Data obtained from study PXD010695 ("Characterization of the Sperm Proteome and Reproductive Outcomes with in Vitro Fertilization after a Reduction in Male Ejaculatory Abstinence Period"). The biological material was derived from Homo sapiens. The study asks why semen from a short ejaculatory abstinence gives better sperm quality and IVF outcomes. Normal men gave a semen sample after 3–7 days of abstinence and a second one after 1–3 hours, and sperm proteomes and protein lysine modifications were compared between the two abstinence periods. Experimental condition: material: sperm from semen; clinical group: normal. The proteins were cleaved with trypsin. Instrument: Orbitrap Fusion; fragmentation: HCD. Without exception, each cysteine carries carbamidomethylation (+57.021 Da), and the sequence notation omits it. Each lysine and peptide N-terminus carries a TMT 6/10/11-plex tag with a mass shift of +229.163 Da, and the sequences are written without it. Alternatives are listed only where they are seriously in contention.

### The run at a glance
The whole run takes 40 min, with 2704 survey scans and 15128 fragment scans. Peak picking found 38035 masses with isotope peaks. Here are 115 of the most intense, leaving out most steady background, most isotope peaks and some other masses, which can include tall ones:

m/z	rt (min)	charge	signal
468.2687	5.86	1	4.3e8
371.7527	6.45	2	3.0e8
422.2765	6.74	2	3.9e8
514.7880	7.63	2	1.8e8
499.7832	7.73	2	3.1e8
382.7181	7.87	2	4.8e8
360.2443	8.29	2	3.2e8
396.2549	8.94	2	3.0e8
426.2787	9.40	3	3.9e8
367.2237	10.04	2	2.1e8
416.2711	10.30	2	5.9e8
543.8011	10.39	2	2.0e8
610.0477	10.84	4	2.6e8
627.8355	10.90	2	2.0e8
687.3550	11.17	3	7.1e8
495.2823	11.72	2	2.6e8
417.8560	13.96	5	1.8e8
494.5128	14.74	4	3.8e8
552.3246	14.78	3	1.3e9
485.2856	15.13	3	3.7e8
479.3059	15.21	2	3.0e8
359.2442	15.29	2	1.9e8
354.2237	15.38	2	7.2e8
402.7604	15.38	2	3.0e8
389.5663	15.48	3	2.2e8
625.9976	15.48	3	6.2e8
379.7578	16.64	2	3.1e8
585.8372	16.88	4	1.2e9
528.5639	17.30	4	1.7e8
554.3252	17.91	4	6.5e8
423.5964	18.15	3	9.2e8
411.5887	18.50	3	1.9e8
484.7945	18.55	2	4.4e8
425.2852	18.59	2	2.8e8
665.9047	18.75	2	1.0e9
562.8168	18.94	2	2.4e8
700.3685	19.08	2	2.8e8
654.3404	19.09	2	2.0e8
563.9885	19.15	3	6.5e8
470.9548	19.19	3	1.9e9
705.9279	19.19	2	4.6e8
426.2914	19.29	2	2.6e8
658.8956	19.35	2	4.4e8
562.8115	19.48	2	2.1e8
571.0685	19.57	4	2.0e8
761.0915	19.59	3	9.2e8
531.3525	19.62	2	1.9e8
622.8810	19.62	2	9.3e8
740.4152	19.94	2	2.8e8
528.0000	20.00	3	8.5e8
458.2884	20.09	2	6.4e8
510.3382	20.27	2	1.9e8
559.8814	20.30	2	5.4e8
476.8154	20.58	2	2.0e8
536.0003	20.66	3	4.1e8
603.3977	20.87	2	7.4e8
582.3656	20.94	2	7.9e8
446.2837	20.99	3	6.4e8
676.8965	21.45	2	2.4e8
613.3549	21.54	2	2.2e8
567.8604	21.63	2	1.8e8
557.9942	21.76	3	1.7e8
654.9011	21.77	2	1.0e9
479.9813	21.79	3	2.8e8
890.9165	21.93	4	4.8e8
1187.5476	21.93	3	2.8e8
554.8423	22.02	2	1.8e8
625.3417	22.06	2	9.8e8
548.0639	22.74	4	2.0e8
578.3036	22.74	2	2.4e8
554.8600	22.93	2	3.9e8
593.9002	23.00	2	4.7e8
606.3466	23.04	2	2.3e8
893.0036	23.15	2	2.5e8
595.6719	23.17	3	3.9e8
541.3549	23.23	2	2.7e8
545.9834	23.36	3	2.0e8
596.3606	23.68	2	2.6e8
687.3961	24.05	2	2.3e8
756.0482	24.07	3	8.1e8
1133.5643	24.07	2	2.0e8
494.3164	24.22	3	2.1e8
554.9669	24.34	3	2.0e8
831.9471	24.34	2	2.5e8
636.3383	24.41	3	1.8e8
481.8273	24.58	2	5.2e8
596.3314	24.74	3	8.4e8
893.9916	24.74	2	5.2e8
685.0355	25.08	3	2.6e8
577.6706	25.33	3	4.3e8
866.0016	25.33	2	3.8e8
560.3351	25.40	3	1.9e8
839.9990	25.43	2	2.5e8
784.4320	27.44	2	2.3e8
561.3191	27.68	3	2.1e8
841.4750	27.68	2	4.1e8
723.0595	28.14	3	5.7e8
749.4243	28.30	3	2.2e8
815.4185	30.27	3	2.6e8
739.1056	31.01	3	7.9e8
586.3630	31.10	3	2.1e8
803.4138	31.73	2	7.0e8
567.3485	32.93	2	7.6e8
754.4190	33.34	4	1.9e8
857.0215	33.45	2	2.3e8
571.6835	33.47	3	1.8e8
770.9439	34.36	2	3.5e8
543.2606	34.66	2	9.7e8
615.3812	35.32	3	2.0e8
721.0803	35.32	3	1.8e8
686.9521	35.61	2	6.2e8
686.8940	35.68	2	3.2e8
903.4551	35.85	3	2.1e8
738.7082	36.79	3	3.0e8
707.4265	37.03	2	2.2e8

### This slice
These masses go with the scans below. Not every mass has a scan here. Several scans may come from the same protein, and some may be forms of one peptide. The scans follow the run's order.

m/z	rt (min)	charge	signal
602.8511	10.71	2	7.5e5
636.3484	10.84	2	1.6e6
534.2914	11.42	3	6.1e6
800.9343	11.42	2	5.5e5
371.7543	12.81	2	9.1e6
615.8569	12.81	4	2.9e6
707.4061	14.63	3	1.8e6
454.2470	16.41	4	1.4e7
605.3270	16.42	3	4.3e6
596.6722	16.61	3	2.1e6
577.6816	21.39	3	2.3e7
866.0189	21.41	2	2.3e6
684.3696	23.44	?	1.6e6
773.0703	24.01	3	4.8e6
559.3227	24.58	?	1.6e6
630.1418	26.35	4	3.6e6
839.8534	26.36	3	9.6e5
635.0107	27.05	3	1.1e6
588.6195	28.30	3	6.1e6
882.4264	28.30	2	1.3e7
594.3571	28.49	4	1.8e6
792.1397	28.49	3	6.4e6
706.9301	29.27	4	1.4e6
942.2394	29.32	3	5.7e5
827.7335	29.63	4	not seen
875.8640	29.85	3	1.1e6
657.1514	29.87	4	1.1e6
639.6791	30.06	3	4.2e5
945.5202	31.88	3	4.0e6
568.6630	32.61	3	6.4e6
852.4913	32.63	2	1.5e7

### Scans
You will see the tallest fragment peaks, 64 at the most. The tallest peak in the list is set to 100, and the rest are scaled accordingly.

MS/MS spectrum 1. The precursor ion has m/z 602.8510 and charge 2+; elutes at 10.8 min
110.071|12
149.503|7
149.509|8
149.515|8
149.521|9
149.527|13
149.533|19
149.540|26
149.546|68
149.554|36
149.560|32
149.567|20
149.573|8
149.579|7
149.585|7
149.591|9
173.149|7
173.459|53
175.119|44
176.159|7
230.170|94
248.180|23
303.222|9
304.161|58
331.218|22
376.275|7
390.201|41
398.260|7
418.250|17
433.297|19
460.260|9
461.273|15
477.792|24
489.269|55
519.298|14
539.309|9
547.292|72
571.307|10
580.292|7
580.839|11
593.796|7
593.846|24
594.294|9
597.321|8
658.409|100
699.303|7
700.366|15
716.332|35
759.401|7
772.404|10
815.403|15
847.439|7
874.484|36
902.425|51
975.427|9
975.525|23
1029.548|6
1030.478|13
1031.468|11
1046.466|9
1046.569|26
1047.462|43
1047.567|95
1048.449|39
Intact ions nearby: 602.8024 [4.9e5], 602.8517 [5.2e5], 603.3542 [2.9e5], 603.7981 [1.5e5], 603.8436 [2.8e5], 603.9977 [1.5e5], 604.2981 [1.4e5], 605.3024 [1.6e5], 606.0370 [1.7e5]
Annotation:
ion	m/z
y(1) +K	376.275
y(2) +G	433.297
y(4) +PQ	658.409
y(6) +SE	874.484
b(1) +T	331.218
b(2) +S	418.250
b(3) +E	547.292
b(5) +PQ	772.404
a(1)	303.222
a(3)	519.298
parent-H2O 2+	593.846
intact tag	230.170
Proposed sequence: TSEPQGK (95%)
From: Protein FAM209B (FAM209B, Q5JX69) (or a close relative)
Probably co-isolated: CVPNSNER (2+, m/z 602.80): y(1) 175.119, y(2) 304.161, b(2) 489.269, b(4) 700.366, y(6) 716.332, y(7) 815.403, b(7) 1030.478

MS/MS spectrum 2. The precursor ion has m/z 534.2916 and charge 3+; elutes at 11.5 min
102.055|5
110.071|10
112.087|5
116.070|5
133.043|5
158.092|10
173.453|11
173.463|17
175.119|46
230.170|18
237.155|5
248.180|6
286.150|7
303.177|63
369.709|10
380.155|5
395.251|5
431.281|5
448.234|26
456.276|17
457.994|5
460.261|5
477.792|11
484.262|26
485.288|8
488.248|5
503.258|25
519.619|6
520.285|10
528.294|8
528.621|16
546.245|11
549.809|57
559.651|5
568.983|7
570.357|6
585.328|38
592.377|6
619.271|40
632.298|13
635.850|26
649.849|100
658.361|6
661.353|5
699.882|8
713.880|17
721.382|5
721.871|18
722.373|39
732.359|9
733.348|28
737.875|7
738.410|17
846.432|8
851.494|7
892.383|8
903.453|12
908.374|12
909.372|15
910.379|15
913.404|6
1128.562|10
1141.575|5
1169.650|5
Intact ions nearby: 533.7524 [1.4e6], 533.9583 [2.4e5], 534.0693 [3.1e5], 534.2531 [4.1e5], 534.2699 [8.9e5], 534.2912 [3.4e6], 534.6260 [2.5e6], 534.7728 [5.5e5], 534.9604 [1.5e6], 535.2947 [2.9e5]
Annotation:
ion	m/z
y(1) +R	175.119
y(2) +Q	303.177
y(4) +AE	503.258
y(5) +E	632.298
y(6) +T	733.348
y(7) +L	846.432
y(8) +G	903.453
y(10) +PQ	1128.562
b(2) 2+ +SR	237.155
b(3) +P	570.357
b(7) 2+	485.288
b(8) 2+ +E	549.809
b(9) +A	1169.650
b(9) 2+	585.328
b(10) 2+ +E	649.849
b(11) 2+ +Q	713.880
y(1)-NH3	158.092
y(2)-NH3	286.150
b(2)-NH3	456.276
b(5)-NH3	738.410
b(5)-NH3 2+	369.709
b(6)-NH3	851.494
parent-NH3 3+	528.621
immonium E	102.055
immonium R-NH3	112.087
intact tag	230.170
Proposed sequence: SRPQGLTEAEQR (99%)
From: Nuclear factor NF-kappa-B p100 subunit (NFKB2, Q00653)
Probably co-isolated: GCGDLCR (2+, m/z 533.75): y(3) 448.234, b(4) 619.271, b(5) 732.359, b(6) 892.383

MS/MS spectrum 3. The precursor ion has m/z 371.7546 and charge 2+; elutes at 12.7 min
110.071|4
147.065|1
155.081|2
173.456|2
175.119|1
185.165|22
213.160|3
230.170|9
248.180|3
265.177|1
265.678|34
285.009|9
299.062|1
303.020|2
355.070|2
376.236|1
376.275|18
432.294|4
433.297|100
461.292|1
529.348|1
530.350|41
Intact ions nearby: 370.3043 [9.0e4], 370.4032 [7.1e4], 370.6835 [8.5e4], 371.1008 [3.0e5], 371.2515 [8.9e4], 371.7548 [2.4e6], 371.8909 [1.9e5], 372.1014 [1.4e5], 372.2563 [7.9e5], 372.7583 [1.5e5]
Annotation: nothing assigned
Proposed sequence: not identified

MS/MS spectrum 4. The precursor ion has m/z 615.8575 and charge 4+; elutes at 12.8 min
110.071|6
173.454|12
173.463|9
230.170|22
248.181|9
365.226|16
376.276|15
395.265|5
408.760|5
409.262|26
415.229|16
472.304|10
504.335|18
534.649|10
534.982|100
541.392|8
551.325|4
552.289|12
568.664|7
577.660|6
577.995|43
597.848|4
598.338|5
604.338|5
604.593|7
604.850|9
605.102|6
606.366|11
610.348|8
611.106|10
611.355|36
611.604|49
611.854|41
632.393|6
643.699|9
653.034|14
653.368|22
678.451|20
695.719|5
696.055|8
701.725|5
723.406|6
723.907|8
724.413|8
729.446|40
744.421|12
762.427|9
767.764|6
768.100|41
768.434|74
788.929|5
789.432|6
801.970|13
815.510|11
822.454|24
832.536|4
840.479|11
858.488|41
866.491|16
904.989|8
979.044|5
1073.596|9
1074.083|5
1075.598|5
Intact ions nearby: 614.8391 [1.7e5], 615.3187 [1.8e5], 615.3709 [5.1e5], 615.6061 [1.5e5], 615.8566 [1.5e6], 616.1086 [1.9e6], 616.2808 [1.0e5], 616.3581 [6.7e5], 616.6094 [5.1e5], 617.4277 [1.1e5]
Annotation:
ion	m/z
y(1) +K	376.276
y(2) +Q	504.335
y(3) +Q	632.393
y(4) +P	729.446
y(4) 2+	365.226
y(5) +E	858.488
y(10) 2+	822.454
b(3) 2+ +TKE	409.262
b(8) 2+	801.970
b(8) 3+	534.982
b(9) 2+ +E	866.491
b(9) 3+	577.995
b(10) 3+ +P	610.348
b(11) 2+ +Q	979.044
b(11) 3+	653.034
b(12) 3+ +Q	695.719
y(5)-H2O	840.479
parent-H2O 4+	611.355
parent-NH3 4+	611.604
intact tag	230.170
parent-NH3 4+ M+1	611.854
b(11) 3+ M+1	653.368
b(12) 3+ M+1	696.055
Proposed sequence: TKEPSKEDEPQQK (99%)
From: IQ domain-containing protein F1 (IQCF1, Q8N6M8)

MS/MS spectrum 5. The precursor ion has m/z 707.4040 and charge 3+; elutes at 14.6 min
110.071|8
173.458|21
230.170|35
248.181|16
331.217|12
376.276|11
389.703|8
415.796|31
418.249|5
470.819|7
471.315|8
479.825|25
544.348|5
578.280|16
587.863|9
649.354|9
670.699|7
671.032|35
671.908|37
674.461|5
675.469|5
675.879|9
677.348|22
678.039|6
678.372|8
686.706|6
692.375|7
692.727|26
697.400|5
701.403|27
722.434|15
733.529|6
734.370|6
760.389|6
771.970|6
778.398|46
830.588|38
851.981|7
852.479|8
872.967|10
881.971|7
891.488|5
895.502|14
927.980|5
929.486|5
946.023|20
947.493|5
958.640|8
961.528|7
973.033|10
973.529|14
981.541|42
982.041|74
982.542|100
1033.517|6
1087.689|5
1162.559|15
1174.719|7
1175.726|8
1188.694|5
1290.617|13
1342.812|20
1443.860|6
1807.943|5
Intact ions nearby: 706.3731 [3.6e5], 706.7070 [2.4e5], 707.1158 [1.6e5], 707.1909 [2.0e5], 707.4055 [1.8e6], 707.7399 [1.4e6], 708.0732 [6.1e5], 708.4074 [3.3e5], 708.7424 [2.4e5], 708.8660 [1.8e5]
Annotation:
ion	m/z
y(1) +K	376.276
y(2) +K	733.529
y(3) +P	830.588
y(3) 2+	415.796
y(4) +Q	958.640
y(4) 2+	479.825
y(5) +E	1087.689
y(5) 2+	544.348
y(6) +S	1174.719
y(6) 2+	587.863
y(8) +PA	1342.812
y(8) 2+	671.908
y(9) +T	1443.860
y(9) 2+	722.434
y(10) 2+ +V	771.970
y(11) 2+ +C	851.981
y(12) 2+ +S	895.502
b(1) +T	331.217
b(2) +S	418.249
b(3) +C	578.280
b(4) +V	677.348
b(5) +T	778.398
b(8) +PAS	1033.517
b(9) +E	1162.559
b(10) +Q	1290.617
b(12) 2+ +PK	872.967
y(4)-NH3 2+	471.315
b(5)-H2O	760.389
a(4)	649.354
parent-H2O 3+	701.403
intact tag	230.170
y(11) 2+ M+1	852.479
y(6) M+1	1175.726
Proposed sequence: TSCVTPASEQPKK (99%)
From: Ataxin-3-like protein (ATXN3L, Q9H3M9)

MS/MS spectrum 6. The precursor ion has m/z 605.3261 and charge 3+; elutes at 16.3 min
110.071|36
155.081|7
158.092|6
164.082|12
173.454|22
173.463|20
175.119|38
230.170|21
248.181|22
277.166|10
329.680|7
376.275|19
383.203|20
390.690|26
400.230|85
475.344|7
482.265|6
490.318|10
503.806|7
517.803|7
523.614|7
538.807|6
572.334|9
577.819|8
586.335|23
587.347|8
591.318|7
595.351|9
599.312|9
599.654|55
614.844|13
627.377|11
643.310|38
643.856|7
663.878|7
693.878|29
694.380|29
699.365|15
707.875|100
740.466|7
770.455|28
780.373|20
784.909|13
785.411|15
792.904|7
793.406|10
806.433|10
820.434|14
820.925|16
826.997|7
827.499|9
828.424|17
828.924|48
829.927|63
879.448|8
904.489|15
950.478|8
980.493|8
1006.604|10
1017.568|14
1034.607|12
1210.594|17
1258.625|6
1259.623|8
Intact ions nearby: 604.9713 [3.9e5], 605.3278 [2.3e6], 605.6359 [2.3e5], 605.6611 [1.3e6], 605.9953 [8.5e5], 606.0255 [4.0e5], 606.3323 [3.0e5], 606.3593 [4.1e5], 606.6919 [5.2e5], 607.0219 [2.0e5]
Annotation:
ion	m/z
y(1) +R	175.119
y(4) +PGA	400.230
y(7) +GGE	643.310
y(8) +H	780.373
y(8) 2+	390.690
y(10) +GL	950.478
y(12) +PY	1210.594
b(7)	1034.607
b(7) 2+	517.803
b(8) 2+ +H	586.335
b(9) 2+ +G	614.844
b(11) 2+ +GE	707.875
b(13) 2+ +PG	784.909
b(14) 2+ +A	820.434
y(1)-NH3	158.092
y(4)-NH3	383.203
b(3)-NH3	587.347
b(6)-NH3	904.489
b(7)-NH3	1017.568
b(8)-NH3 2+	577.819
b(11)-NH3 2+	699.365
a(7)	1006.604
parent-NH3 3+	599.654
internal-PG	155.081
immonium H	110.071
intact tag	230.170
b(13) 2+ M+1	785.411
Proposed sequence: AFRPYGLHGGEPGAR (99%)
From: 5-oxoprolinase (OPLAH, O14841)

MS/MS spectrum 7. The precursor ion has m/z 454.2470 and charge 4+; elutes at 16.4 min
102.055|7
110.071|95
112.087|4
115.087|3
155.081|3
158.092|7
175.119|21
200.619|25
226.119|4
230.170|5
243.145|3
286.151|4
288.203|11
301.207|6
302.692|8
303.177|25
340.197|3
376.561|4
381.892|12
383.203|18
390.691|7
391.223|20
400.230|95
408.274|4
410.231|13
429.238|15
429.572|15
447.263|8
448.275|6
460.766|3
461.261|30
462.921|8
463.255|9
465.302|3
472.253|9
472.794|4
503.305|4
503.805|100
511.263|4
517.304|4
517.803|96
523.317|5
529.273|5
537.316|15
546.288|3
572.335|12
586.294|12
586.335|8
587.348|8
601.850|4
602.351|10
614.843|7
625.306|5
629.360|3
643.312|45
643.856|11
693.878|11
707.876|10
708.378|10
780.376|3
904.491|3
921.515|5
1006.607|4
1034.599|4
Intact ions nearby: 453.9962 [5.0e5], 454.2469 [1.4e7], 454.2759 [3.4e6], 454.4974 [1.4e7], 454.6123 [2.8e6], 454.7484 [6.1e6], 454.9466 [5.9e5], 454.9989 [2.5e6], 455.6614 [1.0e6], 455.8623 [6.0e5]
The same neutral mass as scan 6, at another charge and at about the same time. Recurring here: that scan's b(8) 2+, b(9) 2+, b(11) 2+, y(1), y(4), y(7), y(8) and y(8) 2+.
Annotation:
ion	m/z
y(1) +R	175.119
y(3) +GA	303.177
y(4) +P	400.230
y(4) 2+	200.619
y(5) +E	529.273
y(6) +G	586.294
y(7) +G	643.312
y(8) +H	780.376
y(8) 2+	390.691
b(1) +A	301.207
b(2) +F	448.275
b(3) 2+ +R	302.692
b(6) +PYG	921.515
b(6) 2+	461.261
b(7) +L	1034.599
b(7) 2+	517.803
b(8) 2+ +H	586.335
b(8) 3+	391.223
b(9) 2+ +G	614.843
b(9) 3+	410.231
b(10) 3+ +G	429.238
b(11) 2+ +E	707.876
b(11) 3+	472.253
y(1)-NH3	158.092
y(3)-NH3	286.151
y(4)-NH3	383.203
y(5)-H2O	511.263
y(7)-H2O	625.306
b(3)-NH3	587.348
b(6)-NH3	904.491
a(7)	1006.607
internal-PG	155.081
internal-PGA	226.119
immonium E	102.055
immonium H	110.071
immonium R-NH3	112.087
intact tag	230.170
b(10) 3+ M+1	429.572
b(11) 2+ M+1	708.378
Proposed sequence: AFRPYGLHGGEPGAR (99%)
From: 5-oxoprolinase (OPLAH, O14841)

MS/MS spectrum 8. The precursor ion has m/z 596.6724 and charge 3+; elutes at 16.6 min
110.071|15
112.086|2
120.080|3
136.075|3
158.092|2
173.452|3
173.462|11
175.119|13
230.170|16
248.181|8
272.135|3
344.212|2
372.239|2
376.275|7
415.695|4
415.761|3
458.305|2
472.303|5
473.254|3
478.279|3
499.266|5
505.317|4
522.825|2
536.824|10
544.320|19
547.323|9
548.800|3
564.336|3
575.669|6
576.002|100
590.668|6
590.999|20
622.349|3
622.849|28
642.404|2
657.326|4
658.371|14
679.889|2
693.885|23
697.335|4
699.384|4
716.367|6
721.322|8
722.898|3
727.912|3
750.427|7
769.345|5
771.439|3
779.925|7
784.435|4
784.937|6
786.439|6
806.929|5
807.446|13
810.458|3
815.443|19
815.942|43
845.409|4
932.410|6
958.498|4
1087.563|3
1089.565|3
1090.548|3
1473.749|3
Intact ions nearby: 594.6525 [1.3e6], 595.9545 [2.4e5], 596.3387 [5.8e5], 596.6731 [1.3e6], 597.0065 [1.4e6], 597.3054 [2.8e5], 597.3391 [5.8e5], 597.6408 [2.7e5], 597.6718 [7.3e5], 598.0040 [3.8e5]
Annotation:
ion	m/z
y(1) +R	175.119
y(5)	544.320
y(7) +GD	716.367
y(8) +E	845.409
y(9) +L	958.498
y(11) 2+ +EK	722.898
b(1) +N	344.212
b(2) +E	473.254
b(3) 2+ +K	415.761
b(4) 2+ +L	472.303
b(5) 2+ +E	536.824
b(7) 2+ +GD	622.849
b(8) 2+ +A	658.371
b(9) 2+ +A	693.885
b(10) 2+ +L	750.427
b(11) 2+ +N	807.446
y(1)-NH3	158.092
y(2)-NH3	272.135
parent-H2O 3+	590.668
parent-NH3 3+	590.999
immonium R-NH3	112.086
intact tag	230.170
Proposed sequence: NEKLEGDAALNR (99%)
From: Protein SGT1 homolog (SUGT1, Q9Y2Z0)

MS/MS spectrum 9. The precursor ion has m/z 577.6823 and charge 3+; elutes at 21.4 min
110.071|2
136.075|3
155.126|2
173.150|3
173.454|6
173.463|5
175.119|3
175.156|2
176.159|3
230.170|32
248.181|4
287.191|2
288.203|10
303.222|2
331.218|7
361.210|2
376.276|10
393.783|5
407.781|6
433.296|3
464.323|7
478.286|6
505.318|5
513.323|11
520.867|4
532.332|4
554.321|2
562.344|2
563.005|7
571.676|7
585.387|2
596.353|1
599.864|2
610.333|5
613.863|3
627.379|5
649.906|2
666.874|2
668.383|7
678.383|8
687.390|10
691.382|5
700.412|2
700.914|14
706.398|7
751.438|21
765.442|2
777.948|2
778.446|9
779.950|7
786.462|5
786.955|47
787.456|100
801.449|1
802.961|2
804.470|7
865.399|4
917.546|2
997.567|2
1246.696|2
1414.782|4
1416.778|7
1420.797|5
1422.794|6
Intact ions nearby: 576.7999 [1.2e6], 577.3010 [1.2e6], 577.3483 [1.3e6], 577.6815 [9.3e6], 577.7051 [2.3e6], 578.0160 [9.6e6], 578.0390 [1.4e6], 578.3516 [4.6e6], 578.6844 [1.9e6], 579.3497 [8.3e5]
Annotation:
ion	m/z
y(1) +K	376.276
y(2) +E	505.318
y(3) +Y	668.383
y(4) 2+ +K	513.323
y(6) 2+ +VE	627.379
y(7) 2+ +F	700.914
b(1) +T	331.218
b(2) +F	478.286
b(4) +VE	706.398
b(5) 2+ +K	532.332
b(6) 2+ +Y	613.863
b(7) 2+ +E	678.383
a(1)	303.222
parent-H2O 3+	571.676
immonium Y	136.075
intact tag	230.170
Proposed sequence: TFVEKYEK (99%)
From: Hsp90 co-chaperone Cdc37 (CDC37, Q16543)

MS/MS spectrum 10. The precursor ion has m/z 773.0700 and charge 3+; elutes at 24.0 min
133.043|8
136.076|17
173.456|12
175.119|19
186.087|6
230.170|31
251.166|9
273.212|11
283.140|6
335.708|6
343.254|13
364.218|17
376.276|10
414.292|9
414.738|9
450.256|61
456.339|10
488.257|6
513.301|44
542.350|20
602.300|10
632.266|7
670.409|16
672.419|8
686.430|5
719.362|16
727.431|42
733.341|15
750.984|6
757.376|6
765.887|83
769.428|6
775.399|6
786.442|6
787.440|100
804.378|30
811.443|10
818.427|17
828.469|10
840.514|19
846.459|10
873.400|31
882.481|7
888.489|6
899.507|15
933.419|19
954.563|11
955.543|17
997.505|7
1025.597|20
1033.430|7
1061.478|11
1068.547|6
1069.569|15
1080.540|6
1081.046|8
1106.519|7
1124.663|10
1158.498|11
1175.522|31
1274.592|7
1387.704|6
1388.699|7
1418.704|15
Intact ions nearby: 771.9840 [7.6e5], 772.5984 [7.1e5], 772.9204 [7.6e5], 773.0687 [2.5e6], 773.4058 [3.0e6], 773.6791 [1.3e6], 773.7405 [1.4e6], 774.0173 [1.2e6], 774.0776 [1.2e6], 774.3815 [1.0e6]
Annotation:
ion	m/z
y(1) +R	175.119
y(4) 2+ +GIR	251.166
y(7) +PTE	828.469
y(7) 2+	414.738
y(8) +A	899.507
y(8) 2+	450.256
y(14) 2+	765.887
b(1) +L	343.254
b(2) +L	456.339
b(4) +SE	672.419
b(5) +D	787.440
b(8) +PAN	1069.569
b(11) +YAD	1418.704
y(7)-NH3	811.443
y(8)-NH3	882.481
y(9)-NH3	997.505
y(10)-NH3	1068.547
y(14)-NH3 2+	757.376
b(5)-H2O	769.428
internal-AN	186.087
internal-PAN	283.140
internal-PANYAD	632.266
immonium Y	136.076
intact tag	230.170
Proposed sequence: LLSEDPANYADAPTEGIRR (99%)
From: 5-oxoprolinase (OPLAH, O14841)

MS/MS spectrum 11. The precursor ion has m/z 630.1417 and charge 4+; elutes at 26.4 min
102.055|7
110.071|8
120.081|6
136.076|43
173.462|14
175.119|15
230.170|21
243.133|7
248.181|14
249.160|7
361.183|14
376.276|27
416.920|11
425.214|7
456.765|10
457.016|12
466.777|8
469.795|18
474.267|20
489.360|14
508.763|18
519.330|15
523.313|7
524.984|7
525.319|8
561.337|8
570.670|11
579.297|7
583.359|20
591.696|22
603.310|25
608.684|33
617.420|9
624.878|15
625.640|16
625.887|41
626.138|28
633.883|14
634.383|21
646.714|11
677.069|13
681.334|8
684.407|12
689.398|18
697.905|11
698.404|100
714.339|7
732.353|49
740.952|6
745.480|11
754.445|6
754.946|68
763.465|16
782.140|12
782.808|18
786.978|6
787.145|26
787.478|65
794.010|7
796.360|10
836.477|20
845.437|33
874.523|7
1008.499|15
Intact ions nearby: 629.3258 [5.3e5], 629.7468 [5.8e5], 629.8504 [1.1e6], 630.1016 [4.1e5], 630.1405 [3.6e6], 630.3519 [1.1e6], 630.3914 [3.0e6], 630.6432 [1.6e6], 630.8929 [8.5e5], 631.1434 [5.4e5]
Annotation:
ion	m/z
y(1) +K	376.276
y(2) +L	489.360
y(3) +Q	617.420
y(4) +Q	745.480
y(5) +E	874.523
b(4) 2+	466.777
b(9) 3+	591.696
b(10) 3+ +Q	634.383
b(11) 3+ +Q	677.069
parent-H2O 4+	625.640
parent-NH3 4+	625.887
immonium E	102.055
intact tag	230.170
parent-NH3 4+ M+1	626.138
Proposed sequence: SKEELQKLEQQLK (99%)
From: Cilia- and flagella-associated protein 58 (CFAP58, Q5T655)

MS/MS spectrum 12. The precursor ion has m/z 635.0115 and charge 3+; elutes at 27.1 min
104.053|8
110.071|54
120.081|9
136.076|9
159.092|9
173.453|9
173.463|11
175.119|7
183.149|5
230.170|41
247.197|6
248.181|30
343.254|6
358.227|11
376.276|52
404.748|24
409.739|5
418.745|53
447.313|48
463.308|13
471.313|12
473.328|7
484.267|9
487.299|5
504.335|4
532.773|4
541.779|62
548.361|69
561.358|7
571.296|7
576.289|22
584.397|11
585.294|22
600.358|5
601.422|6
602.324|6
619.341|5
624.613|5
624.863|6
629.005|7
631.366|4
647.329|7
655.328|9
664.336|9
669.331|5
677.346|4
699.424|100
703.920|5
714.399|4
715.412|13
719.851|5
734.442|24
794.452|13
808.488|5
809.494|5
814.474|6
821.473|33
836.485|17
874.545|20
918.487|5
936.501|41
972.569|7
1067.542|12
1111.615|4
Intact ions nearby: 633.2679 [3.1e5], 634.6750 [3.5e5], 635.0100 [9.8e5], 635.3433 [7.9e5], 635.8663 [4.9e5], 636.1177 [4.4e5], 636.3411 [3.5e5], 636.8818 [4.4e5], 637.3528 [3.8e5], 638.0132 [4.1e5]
Annotation:
ion	m/z
y(1) +K	376.276
y(2) +A	447.313
y(3) +T	548.361
y(4) +W	734.442
y(5) +S	821.473
y(6) +D	936.501
y(7) +M	1067.542
b(1) +Q	358.227
b(2) +L	471.313
b(3) +L	584.397
b(4) +D	699.424
b(5) +H	836.485
b(5) 2+	418.745
b(6) 2+ +M	484.267
b(7) 2+ +D	541.779
b(8) 2+ +S	585.294
y(6)-H2O	918.487
b(5)-H2O 2+	409.739
b(7)-H2O 2+	532.773
b(8)-H2O 2+	576.289
b(9)-H2O 2+	669.331
b(10)-H2O 2+	719.851
a(5)	808.488
parent-H2O 3+	629.005
immonium M	104.053
immonium H	110.071
immonium W	159.092
intact tag	230.170
Proposed sequence: QLLDHMDSWTAK (99%)
From: Transmembrane protein 209 (TMEM209, Q96SK2)

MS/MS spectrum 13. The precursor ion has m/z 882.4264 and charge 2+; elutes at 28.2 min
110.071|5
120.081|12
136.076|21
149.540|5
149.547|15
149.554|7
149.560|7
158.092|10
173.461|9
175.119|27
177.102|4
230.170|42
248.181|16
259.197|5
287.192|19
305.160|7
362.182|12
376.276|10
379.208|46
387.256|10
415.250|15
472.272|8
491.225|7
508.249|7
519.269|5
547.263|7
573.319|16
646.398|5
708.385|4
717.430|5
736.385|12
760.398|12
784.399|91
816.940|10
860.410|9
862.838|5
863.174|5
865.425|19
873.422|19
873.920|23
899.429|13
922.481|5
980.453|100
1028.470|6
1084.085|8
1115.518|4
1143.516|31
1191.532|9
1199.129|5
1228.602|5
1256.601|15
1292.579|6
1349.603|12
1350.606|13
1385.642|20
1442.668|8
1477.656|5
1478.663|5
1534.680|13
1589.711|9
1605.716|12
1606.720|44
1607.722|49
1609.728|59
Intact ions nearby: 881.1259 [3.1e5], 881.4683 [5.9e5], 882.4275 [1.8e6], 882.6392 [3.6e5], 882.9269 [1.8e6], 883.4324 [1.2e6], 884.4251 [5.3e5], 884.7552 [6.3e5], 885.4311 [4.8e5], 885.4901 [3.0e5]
Annotation:
ion	m/z
y(1) +R	175.119
y(3) +GF	379.208
y(4) +E	508.249
y(6) +YL	784.399
y(7) +D	899.429
y(8) +E	1028.470
y(9) +Y	1191.532
y(10) +T	1292.579
y(11) +G	1349.603
y(12) +Q	1477.656
b(1) +G	287.192
b(2) +Q	415.250
b(3) +G	472.272
b(4) +T	573.319
b(5) +Y	736.385
b(6) +E	865.425
b(7) +D	980.453
b(8) +Y	1143.516
b(9) +L	1256.601
b(10) +E	1385.642
b(11) +G	1442.668
y(1)-NH3	158.092
y(2)-NH3	305.160
y(3)-NH3	362.182
y(4)-NH3	491.225
a(1)	259.197
a(2)	387.256
a(5)	708.385
a(8)	1115.518
a(9)	1228.602
parent-H2O 2+	873.422
parent-NH3 2+	873.920
immonium F	120.081
immonium Y	136.076
intact tag	230.170
y(11) M+1	1350.606
y(12) M+1	1478.663
Proposed sequence: GQGTYEDYLEGFR (99%)
From: Myosin light chain 6B (MYL6B, P14649)

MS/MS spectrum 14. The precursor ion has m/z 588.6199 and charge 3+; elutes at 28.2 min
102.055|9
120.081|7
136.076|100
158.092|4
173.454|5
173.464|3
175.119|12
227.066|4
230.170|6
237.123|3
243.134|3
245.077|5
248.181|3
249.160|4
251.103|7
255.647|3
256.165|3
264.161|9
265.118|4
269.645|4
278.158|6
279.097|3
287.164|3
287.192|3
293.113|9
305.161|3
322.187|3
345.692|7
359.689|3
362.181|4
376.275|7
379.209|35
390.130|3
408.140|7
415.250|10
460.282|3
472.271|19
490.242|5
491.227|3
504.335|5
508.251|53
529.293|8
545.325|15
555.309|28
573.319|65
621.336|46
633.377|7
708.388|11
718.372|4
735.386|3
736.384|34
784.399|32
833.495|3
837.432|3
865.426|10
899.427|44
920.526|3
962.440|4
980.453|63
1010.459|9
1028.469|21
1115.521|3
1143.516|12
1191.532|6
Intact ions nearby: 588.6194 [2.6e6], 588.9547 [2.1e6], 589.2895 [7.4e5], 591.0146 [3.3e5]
The same neutral mass as scan 13, at another charge and at about the same time. Recurring here: that scan's b(8), y(1), y(3), y(4), y(6), y(7), y(8) and y(9).
Annotation:
ion	m/z
y(1) +R	175.119
y(2) +F	322.187
y(3) +G	379.209
y(4) +E	508.251
y(5) +L	621.336
y(6) +Y	784.399
y(7) +D	899.427
y(8) +E	1028.469
y(9) +Y	1191.532
b(1) +G	287.192
b(2) +Q	415.250
b(3) +G	472.271
b(4) +T	573.319
b(5) +Y	736.384
b(6) +E	865.426
b(7) +D	980.453
b(8) +Y	1143.516
y(1)-NH3	158.092
y(2)-NH3	305.161
y(3)-NH3	362.181
y(4)-H2O	490.242
y(4)-NH3	491.227
y(8)-H2O	1010.459
b(4)-H2O	555.309
b(5)-H2O	718.372
b(7)-H2O	962.440
a(4)	545.325
a(5)	708.388
a(6)	837.432
a(8)	1115.521
internal-ED-H2O	227.066
internal-TY-CO	237.123
internal-LE	243.134
internal-ED	245.077
internal-DY-CO	251.103
internal-TY	265.118
internal-DY	279.097
internal-YE	293.113
internal-YED-H2O	390.130
internal-YED	408.140
immonium E	102.055
immonium F	120.081
immonium Y	136.076
intact tag	230.170
Proposed sequence: GQGTYEDYLEGFR (99%)
From: Myosin light chain 6B (MYL6B, P14649)

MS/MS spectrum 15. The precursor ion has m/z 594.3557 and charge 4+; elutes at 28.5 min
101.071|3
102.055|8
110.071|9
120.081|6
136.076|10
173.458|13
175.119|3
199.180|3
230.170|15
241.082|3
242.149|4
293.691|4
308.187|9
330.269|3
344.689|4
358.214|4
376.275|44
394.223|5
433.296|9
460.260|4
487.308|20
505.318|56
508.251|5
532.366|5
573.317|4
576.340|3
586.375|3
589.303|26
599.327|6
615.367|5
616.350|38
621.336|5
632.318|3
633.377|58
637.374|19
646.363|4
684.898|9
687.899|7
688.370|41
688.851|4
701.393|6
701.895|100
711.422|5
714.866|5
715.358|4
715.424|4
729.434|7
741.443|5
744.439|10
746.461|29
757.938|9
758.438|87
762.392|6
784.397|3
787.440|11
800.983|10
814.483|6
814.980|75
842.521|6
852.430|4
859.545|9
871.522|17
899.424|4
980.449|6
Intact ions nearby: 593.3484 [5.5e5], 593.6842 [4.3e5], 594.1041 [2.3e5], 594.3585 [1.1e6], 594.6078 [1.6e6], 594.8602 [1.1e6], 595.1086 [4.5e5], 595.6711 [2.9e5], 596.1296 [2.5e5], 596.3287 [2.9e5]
Annotation:
ion	m/z
y(1) +K	376.275
y(2) +E	505.318
y(3) +Q	633.377
y(4) +L	746.461
y(5) +L	859.545
b(2) +TE	460.260
b(3) +E	589.303
b(4) +V	688.370
b(5) +V	787.440
b(7) 2+ +EK	637.374
b(8) 2+ +E	701.895
b(9) 2+ +L	758.438
b(10) 2+ +L	814.980
b(11) 2+ +L	871.522
y(2)-H2O	487.308
y(3)-H2O	615.367
y(3)-NH3	616.350
y(3)-H2O 2+	308.187
y(4)-NH3	729.434
y(5)-NH3	842.521
internal-LQ	242.149
internal-VEK	586.375
immonium Q	101.071
immonium E	102.055
intact tag	230.170
Proposed sequence: TEEVVEKELLLQEK (99%)
From: Cilia- and flagella-associated protein 58 (CFAP58, Q5T655)

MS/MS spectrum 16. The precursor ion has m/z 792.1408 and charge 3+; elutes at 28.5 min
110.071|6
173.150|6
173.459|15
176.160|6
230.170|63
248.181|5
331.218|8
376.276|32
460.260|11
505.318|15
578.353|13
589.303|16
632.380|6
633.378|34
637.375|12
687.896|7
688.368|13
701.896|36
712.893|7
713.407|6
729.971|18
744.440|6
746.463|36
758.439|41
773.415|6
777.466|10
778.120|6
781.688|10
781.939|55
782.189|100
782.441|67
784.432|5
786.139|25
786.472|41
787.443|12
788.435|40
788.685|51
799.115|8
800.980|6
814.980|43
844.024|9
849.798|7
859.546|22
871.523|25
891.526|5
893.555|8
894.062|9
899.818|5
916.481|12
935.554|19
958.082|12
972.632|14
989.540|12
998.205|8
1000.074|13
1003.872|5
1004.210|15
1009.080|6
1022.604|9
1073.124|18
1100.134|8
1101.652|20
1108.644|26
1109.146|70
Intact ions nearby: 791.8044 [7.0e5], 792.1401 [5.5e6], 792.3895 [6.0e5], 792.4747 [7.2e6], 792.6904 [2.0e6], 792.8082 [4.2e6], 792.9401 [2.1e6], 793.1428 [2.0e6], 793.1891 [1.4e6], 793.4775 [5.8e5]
The same neutral mass as scan 15, at another charge and at about the same time. The peaks in common include scan 15's b(9) 2+, b(10) 2+, b(11) 2+, y(1), y(2), y(3), y(4) and y(5).
Annotation:
ion	m/z
y(1) +K	376.276
y(2) +E	505.318
y(3) +Q	633.378
y(4) +L	746.463
y(5) +L	859.546
y(6) +L	972.632
y(8) 2+ +KE	729.971
y(10) 2+ +VE	844.024
y(11) 2+ +V	893.555
y(12) 2+ +E	958.082
y(13) 2+ +E	1022.604
b(1) +T	331.218
b(2) +E	460.260
b(3) +E	589.303
b(4) +V	688.368
b(5) +V	787.443
b(6) +E	916.481
b(7) 2+ +K	637.375
b(8) 2+ +E	701.896
b(9) 2+ +L	758.439
b(10) 2+ +L	814.980
b(11) 2+ +L	871.523
b(12) 2+ +Q	935.554
b(13) 2+ +E	1000.074
parent-H2O 3+	786.139
parent-NH3 3+	786.472
intact tag	230.170
y(11) 2+ M+1	894.062
Proposed sequence: TEEVVEKELLLQEK (99%)
From: Cilia- and flagella-associated protein 58 (CFAP58, Q5T655)

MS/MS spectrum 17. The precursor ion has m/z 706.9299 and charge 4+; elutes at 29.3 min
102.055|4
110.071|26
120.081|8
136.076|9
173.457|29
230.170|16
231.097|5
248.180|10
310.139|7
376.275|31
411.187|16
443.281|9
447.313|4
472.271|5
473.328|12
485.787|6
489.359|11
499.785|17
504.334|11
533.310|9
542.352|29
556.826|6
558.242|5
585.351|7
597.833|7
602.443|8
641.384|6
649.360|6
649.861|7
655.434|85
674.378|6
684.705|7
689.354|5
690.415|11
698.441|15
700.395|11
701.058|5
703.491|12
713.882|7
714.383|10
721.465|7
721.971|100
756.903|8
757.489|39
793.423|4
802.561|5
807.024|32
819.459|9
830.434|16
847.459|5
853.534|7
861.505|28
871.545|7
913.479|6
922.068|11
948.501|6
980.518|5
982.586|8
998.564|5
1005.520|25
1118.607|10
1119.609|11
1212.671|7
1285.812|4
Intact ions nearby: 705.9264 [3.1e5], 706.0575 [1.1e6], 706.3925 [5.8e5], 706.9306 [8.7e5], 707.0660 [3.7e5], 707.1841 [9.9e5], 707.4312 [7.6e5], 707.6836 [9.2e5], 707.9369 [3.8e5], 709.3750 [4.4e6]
Annotation:
ion	m/z
y(1) +K	376.275
y(2) +L	489.359
y(3) +L	602.443
y(4) +T	703.491
y(5) +V	802.561
y(9) 2+	721.971
y(10) 2+ +A	757.489
y(11) 2+ +V	807.024
y(12) 2+ +E	871.545
y(13) 2+ +T	922.068
b(2) +NV	443.281
b(3) +V	542.352
b(4) +L	655.434
b(6) +PT	853.534
b(7) +E	982.586
b(9) +TE	1212.671
internal-TE	231.097
internal-PTETE	558.242
internal-PAKD	641.384
immonium E	102.055
intact tag	230.170
Proposed sequence: NVVLPTETEVAPAKDVTLLK (99%)
From: Microtubule-associated protein 4 (MAP4, P27816)

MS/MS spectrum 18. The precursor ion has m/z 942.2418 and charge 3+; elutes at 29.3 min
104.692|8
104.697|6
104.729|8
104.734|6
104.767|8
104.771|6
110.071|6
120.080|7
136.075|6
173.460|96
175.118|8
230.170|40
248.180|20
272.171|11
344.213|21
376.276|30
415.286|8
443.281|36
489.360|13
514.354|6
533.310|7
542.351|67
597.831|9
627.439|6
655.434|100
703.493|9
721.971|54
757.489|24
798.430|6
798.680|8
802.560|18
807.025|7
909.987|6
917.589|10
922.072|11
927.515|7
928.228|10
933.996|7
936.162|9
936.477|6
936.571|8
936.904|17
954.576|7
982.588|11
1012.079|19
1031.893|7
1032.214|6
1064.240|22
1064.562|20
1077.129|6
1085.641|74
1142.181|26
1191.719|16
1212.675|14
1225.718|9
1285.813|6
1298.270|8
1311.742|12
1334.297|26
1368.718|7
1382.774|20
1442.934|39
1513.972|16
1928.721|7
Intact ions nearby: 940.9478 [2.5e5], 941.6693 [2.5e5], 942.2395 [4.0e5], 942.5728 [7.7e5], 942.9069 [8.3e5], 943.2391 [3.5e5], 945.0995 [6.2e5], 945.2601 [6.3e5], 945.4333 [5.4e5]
Same neutral mass as scan 17, at another charge and at about the same time. Recurring here: scan 17's y(1), y(2), y(4), y(5), y(9) 2+, y(10) 2+, y(11) 2+ and y(13) 2+.
Annotation:
ion	m/z
y(1) +K	376.276
y(2) +L	489.360
y(4) +TL	703.493
y(5) +V	802.560
y(6) +D	917.589
y(9) +PAK	1442.934
y(9) 2+	721.971
y(10) +A	1513.972
y(10) 2+	757.489
y(11) 2+ +V	807.025
y(13) 2+ +TE	922.072
y(16) 2+ +PTE	1085.641
y(17) 2+ +L	1142.181
y(18) 2+ +V	1191.719
b(1) +N	344.213
b(2) +V	443.281
b(3) +V	542.351
b(4) +L	655.434
b(9)	1212.675
b(10) +V	1311.742
b(11) +A	1382.774
b(15) 2+	1012.079
y(16)-NH3 2+	1077.129
a(2)	415.286
a(3)	514.354
a(4)	627.439
parent-NH3 3+	936.571
intact tag	230.170
parent-NH3 3+ M+1	936.904
Proposed sequence: NVVLPTETEVAPAKDVTLLK (99%)
From: Microtubule-associated protein 4 (MAP4, P27816)

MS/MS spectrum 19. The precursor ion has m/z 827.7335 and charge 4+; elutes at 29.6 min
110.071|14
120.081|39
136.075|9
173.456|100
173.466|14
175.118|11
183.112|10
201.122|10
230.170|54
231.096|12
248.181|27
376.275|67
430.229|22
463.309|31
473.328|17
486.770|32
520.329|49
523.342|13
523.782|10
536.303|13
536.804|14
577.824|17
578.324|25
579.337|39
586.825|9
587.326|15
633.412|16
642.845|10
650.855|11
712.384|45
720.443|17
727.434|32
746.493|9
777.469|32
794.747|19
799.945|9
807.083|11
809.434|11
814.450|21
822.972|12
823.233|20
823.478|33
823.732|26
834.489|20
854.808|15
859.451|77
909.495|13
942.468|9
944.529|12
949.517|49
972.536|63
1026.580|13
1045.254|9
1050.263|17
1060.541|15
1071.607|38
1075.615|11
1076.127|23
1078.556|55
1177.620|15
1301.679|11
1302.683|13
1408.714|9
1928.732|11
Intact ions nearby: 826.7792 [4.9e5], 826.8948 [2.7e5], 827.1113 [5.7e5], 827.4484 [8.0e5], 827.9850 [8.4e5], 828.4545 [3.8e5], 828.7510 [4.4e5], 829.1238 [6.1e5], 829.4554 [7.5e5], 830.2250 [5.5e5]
Annotation:
ion	m/z
y(1) +K	376.275
y(5)	746.493
y(15) 2+	1075.615
b(6) 2+	579.337
b(10) 2+	799.945
parent-H2O 4+	822.972
parent-NH3 4+	823.233
immonium F	120.081
intact tag	230.170
parent-NH3 4+ M+1	823.478
parent-NH3 4+ M+2	823.732
Proposed sequence: NVQKNDVNVEFSEKELSALVK with an M+1 precursor (50%)
From: Protein SGT1 homolog (SUGT1, Q9Y2Z0), if the peptide is right

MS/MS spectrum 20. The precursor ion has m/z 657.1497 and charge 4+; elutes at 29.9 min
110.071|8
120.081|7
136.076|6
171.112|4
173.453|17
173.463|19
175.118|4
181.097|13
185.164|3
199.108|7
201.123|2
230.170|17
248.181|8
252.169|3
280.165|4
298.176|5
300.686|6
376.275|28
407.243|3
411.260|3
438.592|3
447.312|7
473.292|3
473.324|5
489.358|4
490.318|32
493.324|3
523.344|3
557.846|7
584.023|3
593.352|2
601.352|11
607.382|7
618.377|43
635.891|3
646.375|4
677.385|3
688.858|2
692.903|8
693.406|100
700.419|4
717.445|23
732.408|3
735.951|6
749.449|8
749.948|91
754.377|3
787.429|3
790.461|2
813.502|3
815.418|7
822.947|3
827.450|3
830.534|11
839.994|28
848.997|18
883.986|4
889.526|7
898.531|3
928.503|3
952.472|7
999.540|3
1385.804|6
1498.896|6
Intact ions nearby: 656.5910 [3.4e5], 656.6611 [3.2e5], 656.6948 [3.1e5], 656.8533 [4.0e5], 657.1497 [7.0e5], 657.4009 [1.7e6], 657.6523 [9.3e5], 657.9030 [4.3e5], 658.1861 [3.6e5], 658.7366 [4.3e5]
Annotation:
ion	m/z
y(1) +K	376.275
y(2) +N	490.318
y(3) +Q	618.377
y(4) +V	717.445
y(5) +L	830.534
b(5) 2+	493.324
b(6) 2+ +E	557.846
b(7) 2+ +V	607.382
b(8) 2+ +G	635.891
b(9) +D	1385.804
b(9) 2+	693.406
b(10) +I	1498.896
b(10) 2+	749.948
b(12) 2+ +PT	848.997
b(13) 2+ +V	898.531
y(2)-NH3	473.292
y(3)-NH3	601.352
y(4)-NH3	700.419
y(5)-NH3	813.502
b(12)-H2O 2+	839.994
b(13)-H2O 2+	889.526
internal-VA	171.112
internal-PT-H2O	181.097
internal-PT	199.108
internal-TV	201.123
internal-PTV-H2O	280.165
internal-PTV	298.176
internal-IPTV	411.260
intact tag	230.170
Proposed sequence: EKVVAEVGDIPTVLVQNK (99%)
From: Ras-related protein Rab-23 (RAB23, Q9ULC3)

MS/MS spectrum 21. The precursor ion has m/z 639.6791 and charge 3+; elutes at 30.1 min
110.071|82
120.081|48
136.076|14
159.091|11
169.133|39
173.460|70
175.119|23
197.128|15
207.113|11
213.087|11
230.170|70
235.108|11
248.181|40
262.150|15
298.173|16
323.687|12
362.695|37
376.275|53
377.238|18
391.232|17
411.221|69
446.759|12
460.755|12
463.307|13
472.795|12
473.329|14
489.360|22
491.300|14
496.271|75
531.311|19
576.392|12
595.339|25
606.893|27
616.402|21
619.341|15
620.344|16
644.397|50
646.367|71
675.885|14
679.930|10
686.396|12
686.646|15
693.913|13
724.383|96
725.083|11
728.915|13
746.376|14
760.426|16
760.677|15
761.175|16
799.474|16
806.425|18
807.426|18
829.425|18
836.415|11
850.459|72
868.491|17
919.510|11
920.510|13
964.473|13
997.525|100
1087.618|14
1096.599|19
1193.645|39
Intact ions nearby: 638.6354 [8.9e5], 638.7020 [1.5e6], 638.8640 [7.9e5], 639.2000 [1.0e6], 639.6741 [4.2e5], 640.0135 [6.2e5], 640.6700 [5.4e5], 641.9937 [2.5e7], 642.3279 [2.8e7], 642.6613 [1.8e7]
Annotation:
ion	m/z
y(1) +R	175.119
y(5)	646.367
y(5) 2+	323.687
y(7) +GF	850.459
y(8) +F	997.525
y(9) +V	1096.599
y(10) +P	1193.645
b(2) +EH	496.271
b(3) +V	595.339
b(3) 2+	298.173
b(4) +E	724.383
b(4) 2+	362.695
b(5) 2+ +P	411.221
b(6) +V	920.510
b(6) 2+	460.755
internal-PV-CO	169.133
internal-PV	197.128
immonium H	110.071
immonium F	120.081
intact tag	230.170
Proposed sequence: EHVEPVFGFPQFVR (99%)
From: Ribonuclease H2 subunit A (RNASEH2A, O75792)

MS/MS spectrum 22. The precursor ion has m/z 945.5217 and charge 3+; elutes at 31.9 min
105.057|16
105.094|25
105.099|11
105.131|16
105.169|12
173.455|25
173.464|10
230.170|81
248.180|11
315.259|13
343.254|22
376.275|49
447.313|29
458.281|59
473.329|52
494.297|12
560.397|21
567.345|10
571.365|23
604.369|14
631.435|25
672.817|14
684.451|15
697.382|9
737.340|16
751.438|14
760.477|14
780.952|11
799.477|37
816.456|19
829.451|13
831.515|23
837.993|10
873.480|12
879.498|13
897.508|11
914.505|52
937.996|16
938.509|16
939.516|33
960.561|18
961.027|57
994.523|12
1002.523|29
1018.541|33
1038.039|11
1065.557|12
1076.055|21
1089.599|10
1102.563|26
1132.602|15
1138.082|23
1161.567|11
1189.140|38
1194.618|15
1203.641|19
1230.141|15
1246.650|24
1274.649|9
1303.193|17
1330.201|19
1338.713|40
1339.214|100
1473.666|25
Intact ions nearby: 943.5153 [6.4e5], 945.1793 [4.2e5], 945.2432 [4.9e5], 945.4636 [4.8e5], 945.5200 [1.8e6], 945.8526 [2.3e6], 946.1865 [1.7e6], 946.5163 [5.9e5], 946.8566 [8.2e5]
Annotation:
ion	m/z
y(1) +K	376.275
y(2) +A	447.313
y(3) +L	560.397
y(4) +A	631.435
y(5) +E	760.477
y(6) +A	831.515
y(7) +E	960.561
y(8) +E	1089.599
y(9) +N	1203.641
y(10) 2+ +K	780.952
y(13) 2+ +SCI	961.027
y(14) 2+ +D	1018.541
y(15) 2+ +D	1076.055
y(16) 2+ +L	1132.602
y(17) 2+ +L	1189.140
y(18) 2+ +D	1246.650
b(1) +I	343.254
b(2) +D	458.281
b(3) +L	571.365
b(4) +L	684.451
b(5) +D	799.477
b(6) +D	914.505
b(8) +SC	1161.567
b(9) +I	1274.649
b(10) 2+ +K	816.456
b(11) 2+ +N	873.480
b(12) 2+ +E	937.996
b(13) 2+ +E	1002.523
b(14) 2+ +A	1038.039
b(15) 2+ +E	1102.563
b(16) 2+ +A	1138.082
b(17) 2+ +L	1194.618
b(18) 2+ +A	1230.141
a(1)	315.259
parent-H2O 3+	939.516
intact tag	230.170
Proposed sequence: IDLLDDSCIKNEEAEALAK (99%)
From: Ras-related protein Rab-23 (RAB23, Q9ULC3)

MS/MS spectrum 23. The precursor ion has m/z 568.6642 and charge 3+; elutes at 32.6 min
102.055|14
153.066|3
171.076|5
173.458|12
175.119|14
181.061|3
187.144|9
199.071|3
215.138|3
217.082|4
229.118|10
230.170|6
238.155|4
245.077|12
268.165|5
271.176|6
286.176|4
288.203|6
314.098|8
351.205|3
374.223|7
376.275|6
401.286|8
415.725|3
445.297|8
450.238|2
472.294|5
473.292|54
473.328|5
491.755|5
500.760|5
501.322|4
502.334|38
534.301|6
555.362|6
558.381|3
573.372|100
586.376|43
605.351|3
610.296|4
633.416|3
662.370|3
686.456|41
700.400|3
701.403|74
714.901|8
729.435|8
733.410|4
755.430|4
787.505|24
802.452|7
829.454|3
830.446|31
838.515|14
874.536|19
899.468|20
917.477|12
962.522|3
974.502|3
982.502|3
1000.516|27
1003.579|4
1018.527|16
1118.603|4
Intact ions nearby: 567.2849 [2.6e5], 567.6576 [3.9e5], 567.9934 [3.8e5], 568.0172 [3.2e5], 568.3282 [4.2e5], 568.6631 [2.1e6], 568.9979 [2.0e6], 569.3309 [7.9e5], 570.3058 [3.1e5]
Annotation:
ion	m/z
y(1) +R	175.119
y(2) +L	288.203
y(3) +I	401.286
y(4) +T	502.334
y(5) +A	573.372
y(6) +I	686.456
y(7) +T	787.505
y(8) +S	874.536
y(9) +E	1003.579
y(10) +D	1118.603
b(2) +SG	374.223
b(3) +V	473.292
b(4) +L	586.376
b(5) +D	701.403
b(6) +E	830.446
b(7) +S	917.477
b(8) +T	1018.527
y(2)-NH3	271.176
y(5)-H2O	555.362
b(7)-H2O	899.468
b(8)-H2O	1000.516
a(3)	445.297
a(4)	558.381
a(6)	802.452
internal-TI-CO	187.144
internal-ES-H2O	199.071
internal-TI	215.138
internal-ES	217.082
internal-LD	229.118
internal-DE	245.077
internal-TIA-H2O	268.165
internal-TIA	286.176
immonium E	102.055
intact tag	230.170
Proposed sequence: SGVLDESTIATILR (99%)
From: Serine/threonine-protein kinase OSR1 (OXSR1, O95747)

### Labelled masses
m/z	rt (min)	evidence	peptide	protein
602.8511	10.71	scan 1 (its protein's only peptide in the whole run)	TSEPQGK	FAM209B (or a close relative) (rests on one peptide)
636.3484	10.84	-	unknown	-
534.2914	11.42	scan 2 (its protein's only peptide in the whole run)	SRPQGLTEAEQR	NFKB2 (rests on one peptide)
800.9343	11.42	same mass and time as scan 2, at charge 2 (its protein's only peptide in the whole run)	SRPQGLTEAEQR	NFKB2 (rests on one peptide)
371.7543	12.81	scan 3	unknown	-
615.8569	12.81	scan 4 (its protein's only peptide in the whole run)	TKEPSKEDEPQQK	IQCF1 (rests on one peptide)
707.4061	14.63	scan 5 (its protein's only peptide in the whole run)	TSCVTPASEQPKK	ATXN3L (rests on one peptide)
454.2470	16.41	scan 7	AFRPYGLHGGEPGAR	OPLAH
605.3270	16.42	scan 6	AFRPYGLHGGEPGAR	OPLAH
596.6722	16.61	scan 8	NEKLEGDAALNR	SUGT1
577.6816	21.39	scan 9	TFVEKYEK	CDC37
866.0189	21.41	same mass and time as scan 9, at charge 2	TFVEKYEK	CDC37
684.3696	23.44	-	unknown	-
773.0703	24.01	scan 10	LLSEDPANYADAPTEGIRR	OPLAH
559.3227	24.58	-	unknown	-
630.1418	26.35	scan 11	SKEELQKLEQQLK	CFAP58
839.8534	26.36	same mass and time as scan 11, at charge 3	SKEELQKLEQQLK	CFAP58
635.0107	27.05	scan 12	QLLDHMDSWTAK	TMEM209
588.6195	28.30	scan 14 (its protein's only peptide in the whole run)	GQGTYEDYLEGFR	MYL6B (rests on one peptide)
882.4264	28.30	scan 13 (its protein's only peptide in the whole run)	GQGTYEDYLEGFR	MYL6B (rests on one peptide)
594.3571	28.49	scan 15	TEEVVEKELLLQEK	CFAP58
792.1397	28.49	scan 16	TEEVVEKELLLQEK	CFAP58
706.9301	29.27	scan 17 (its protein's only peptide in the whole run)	NVVLPTETEVAPAKDVTLLK	MAP4 (rests on one peptide)
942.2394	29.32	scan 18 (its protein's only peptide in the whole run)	NVVLPTETEVAPAKDVTLLK	MAP4 (rests on one peptide)
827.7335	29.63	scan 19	NVQKNDVNVEFSEKELSALVK with an M+1 precursor (uncertain)	SUGT1, if the peptide is right
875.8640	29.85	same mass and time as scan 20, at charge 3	EKVVAEVGDIPTVLVQNK	RAB23
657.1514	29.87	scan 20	EKVVAEVGDIPTVLVQNK	RAB23
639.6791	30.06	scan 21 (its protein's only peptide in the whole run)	EHVEPVFGFPQFVR	RNASEH2A (rests on one peptide)
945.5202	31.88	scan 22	IDLLDDSCIKNEEAEALAK	RAB23
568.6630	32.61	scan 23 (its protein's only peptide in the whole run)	SGVLDESTIATILR	OXSR1 (rests on one peptide)
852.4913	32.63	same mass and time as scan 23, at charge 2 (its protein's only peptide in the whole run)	SGVLDESTIATILR	OXSR1 (rests on one peptide)

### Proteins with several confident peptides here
- Scans 6, 7 and 10: 2 peptides of 5-oxoprolinase (OPLAH, O14841). These scans cover residues 35-53 and 1200-1214 of its 1288 residues.
- Scans 11, 15 and 16: 2 peptides of Cilia- and flagella-associated protein 58 (CFAP58, Q5T655). These scans cover residues 249-261 and 741-754 of its 872 residues.
- Scans 20 and 22: 2 peptides of Ras-related protein Rab-23 (RAB23, Q9ULC3). These scans cover residues 105-141 of its 237 residues.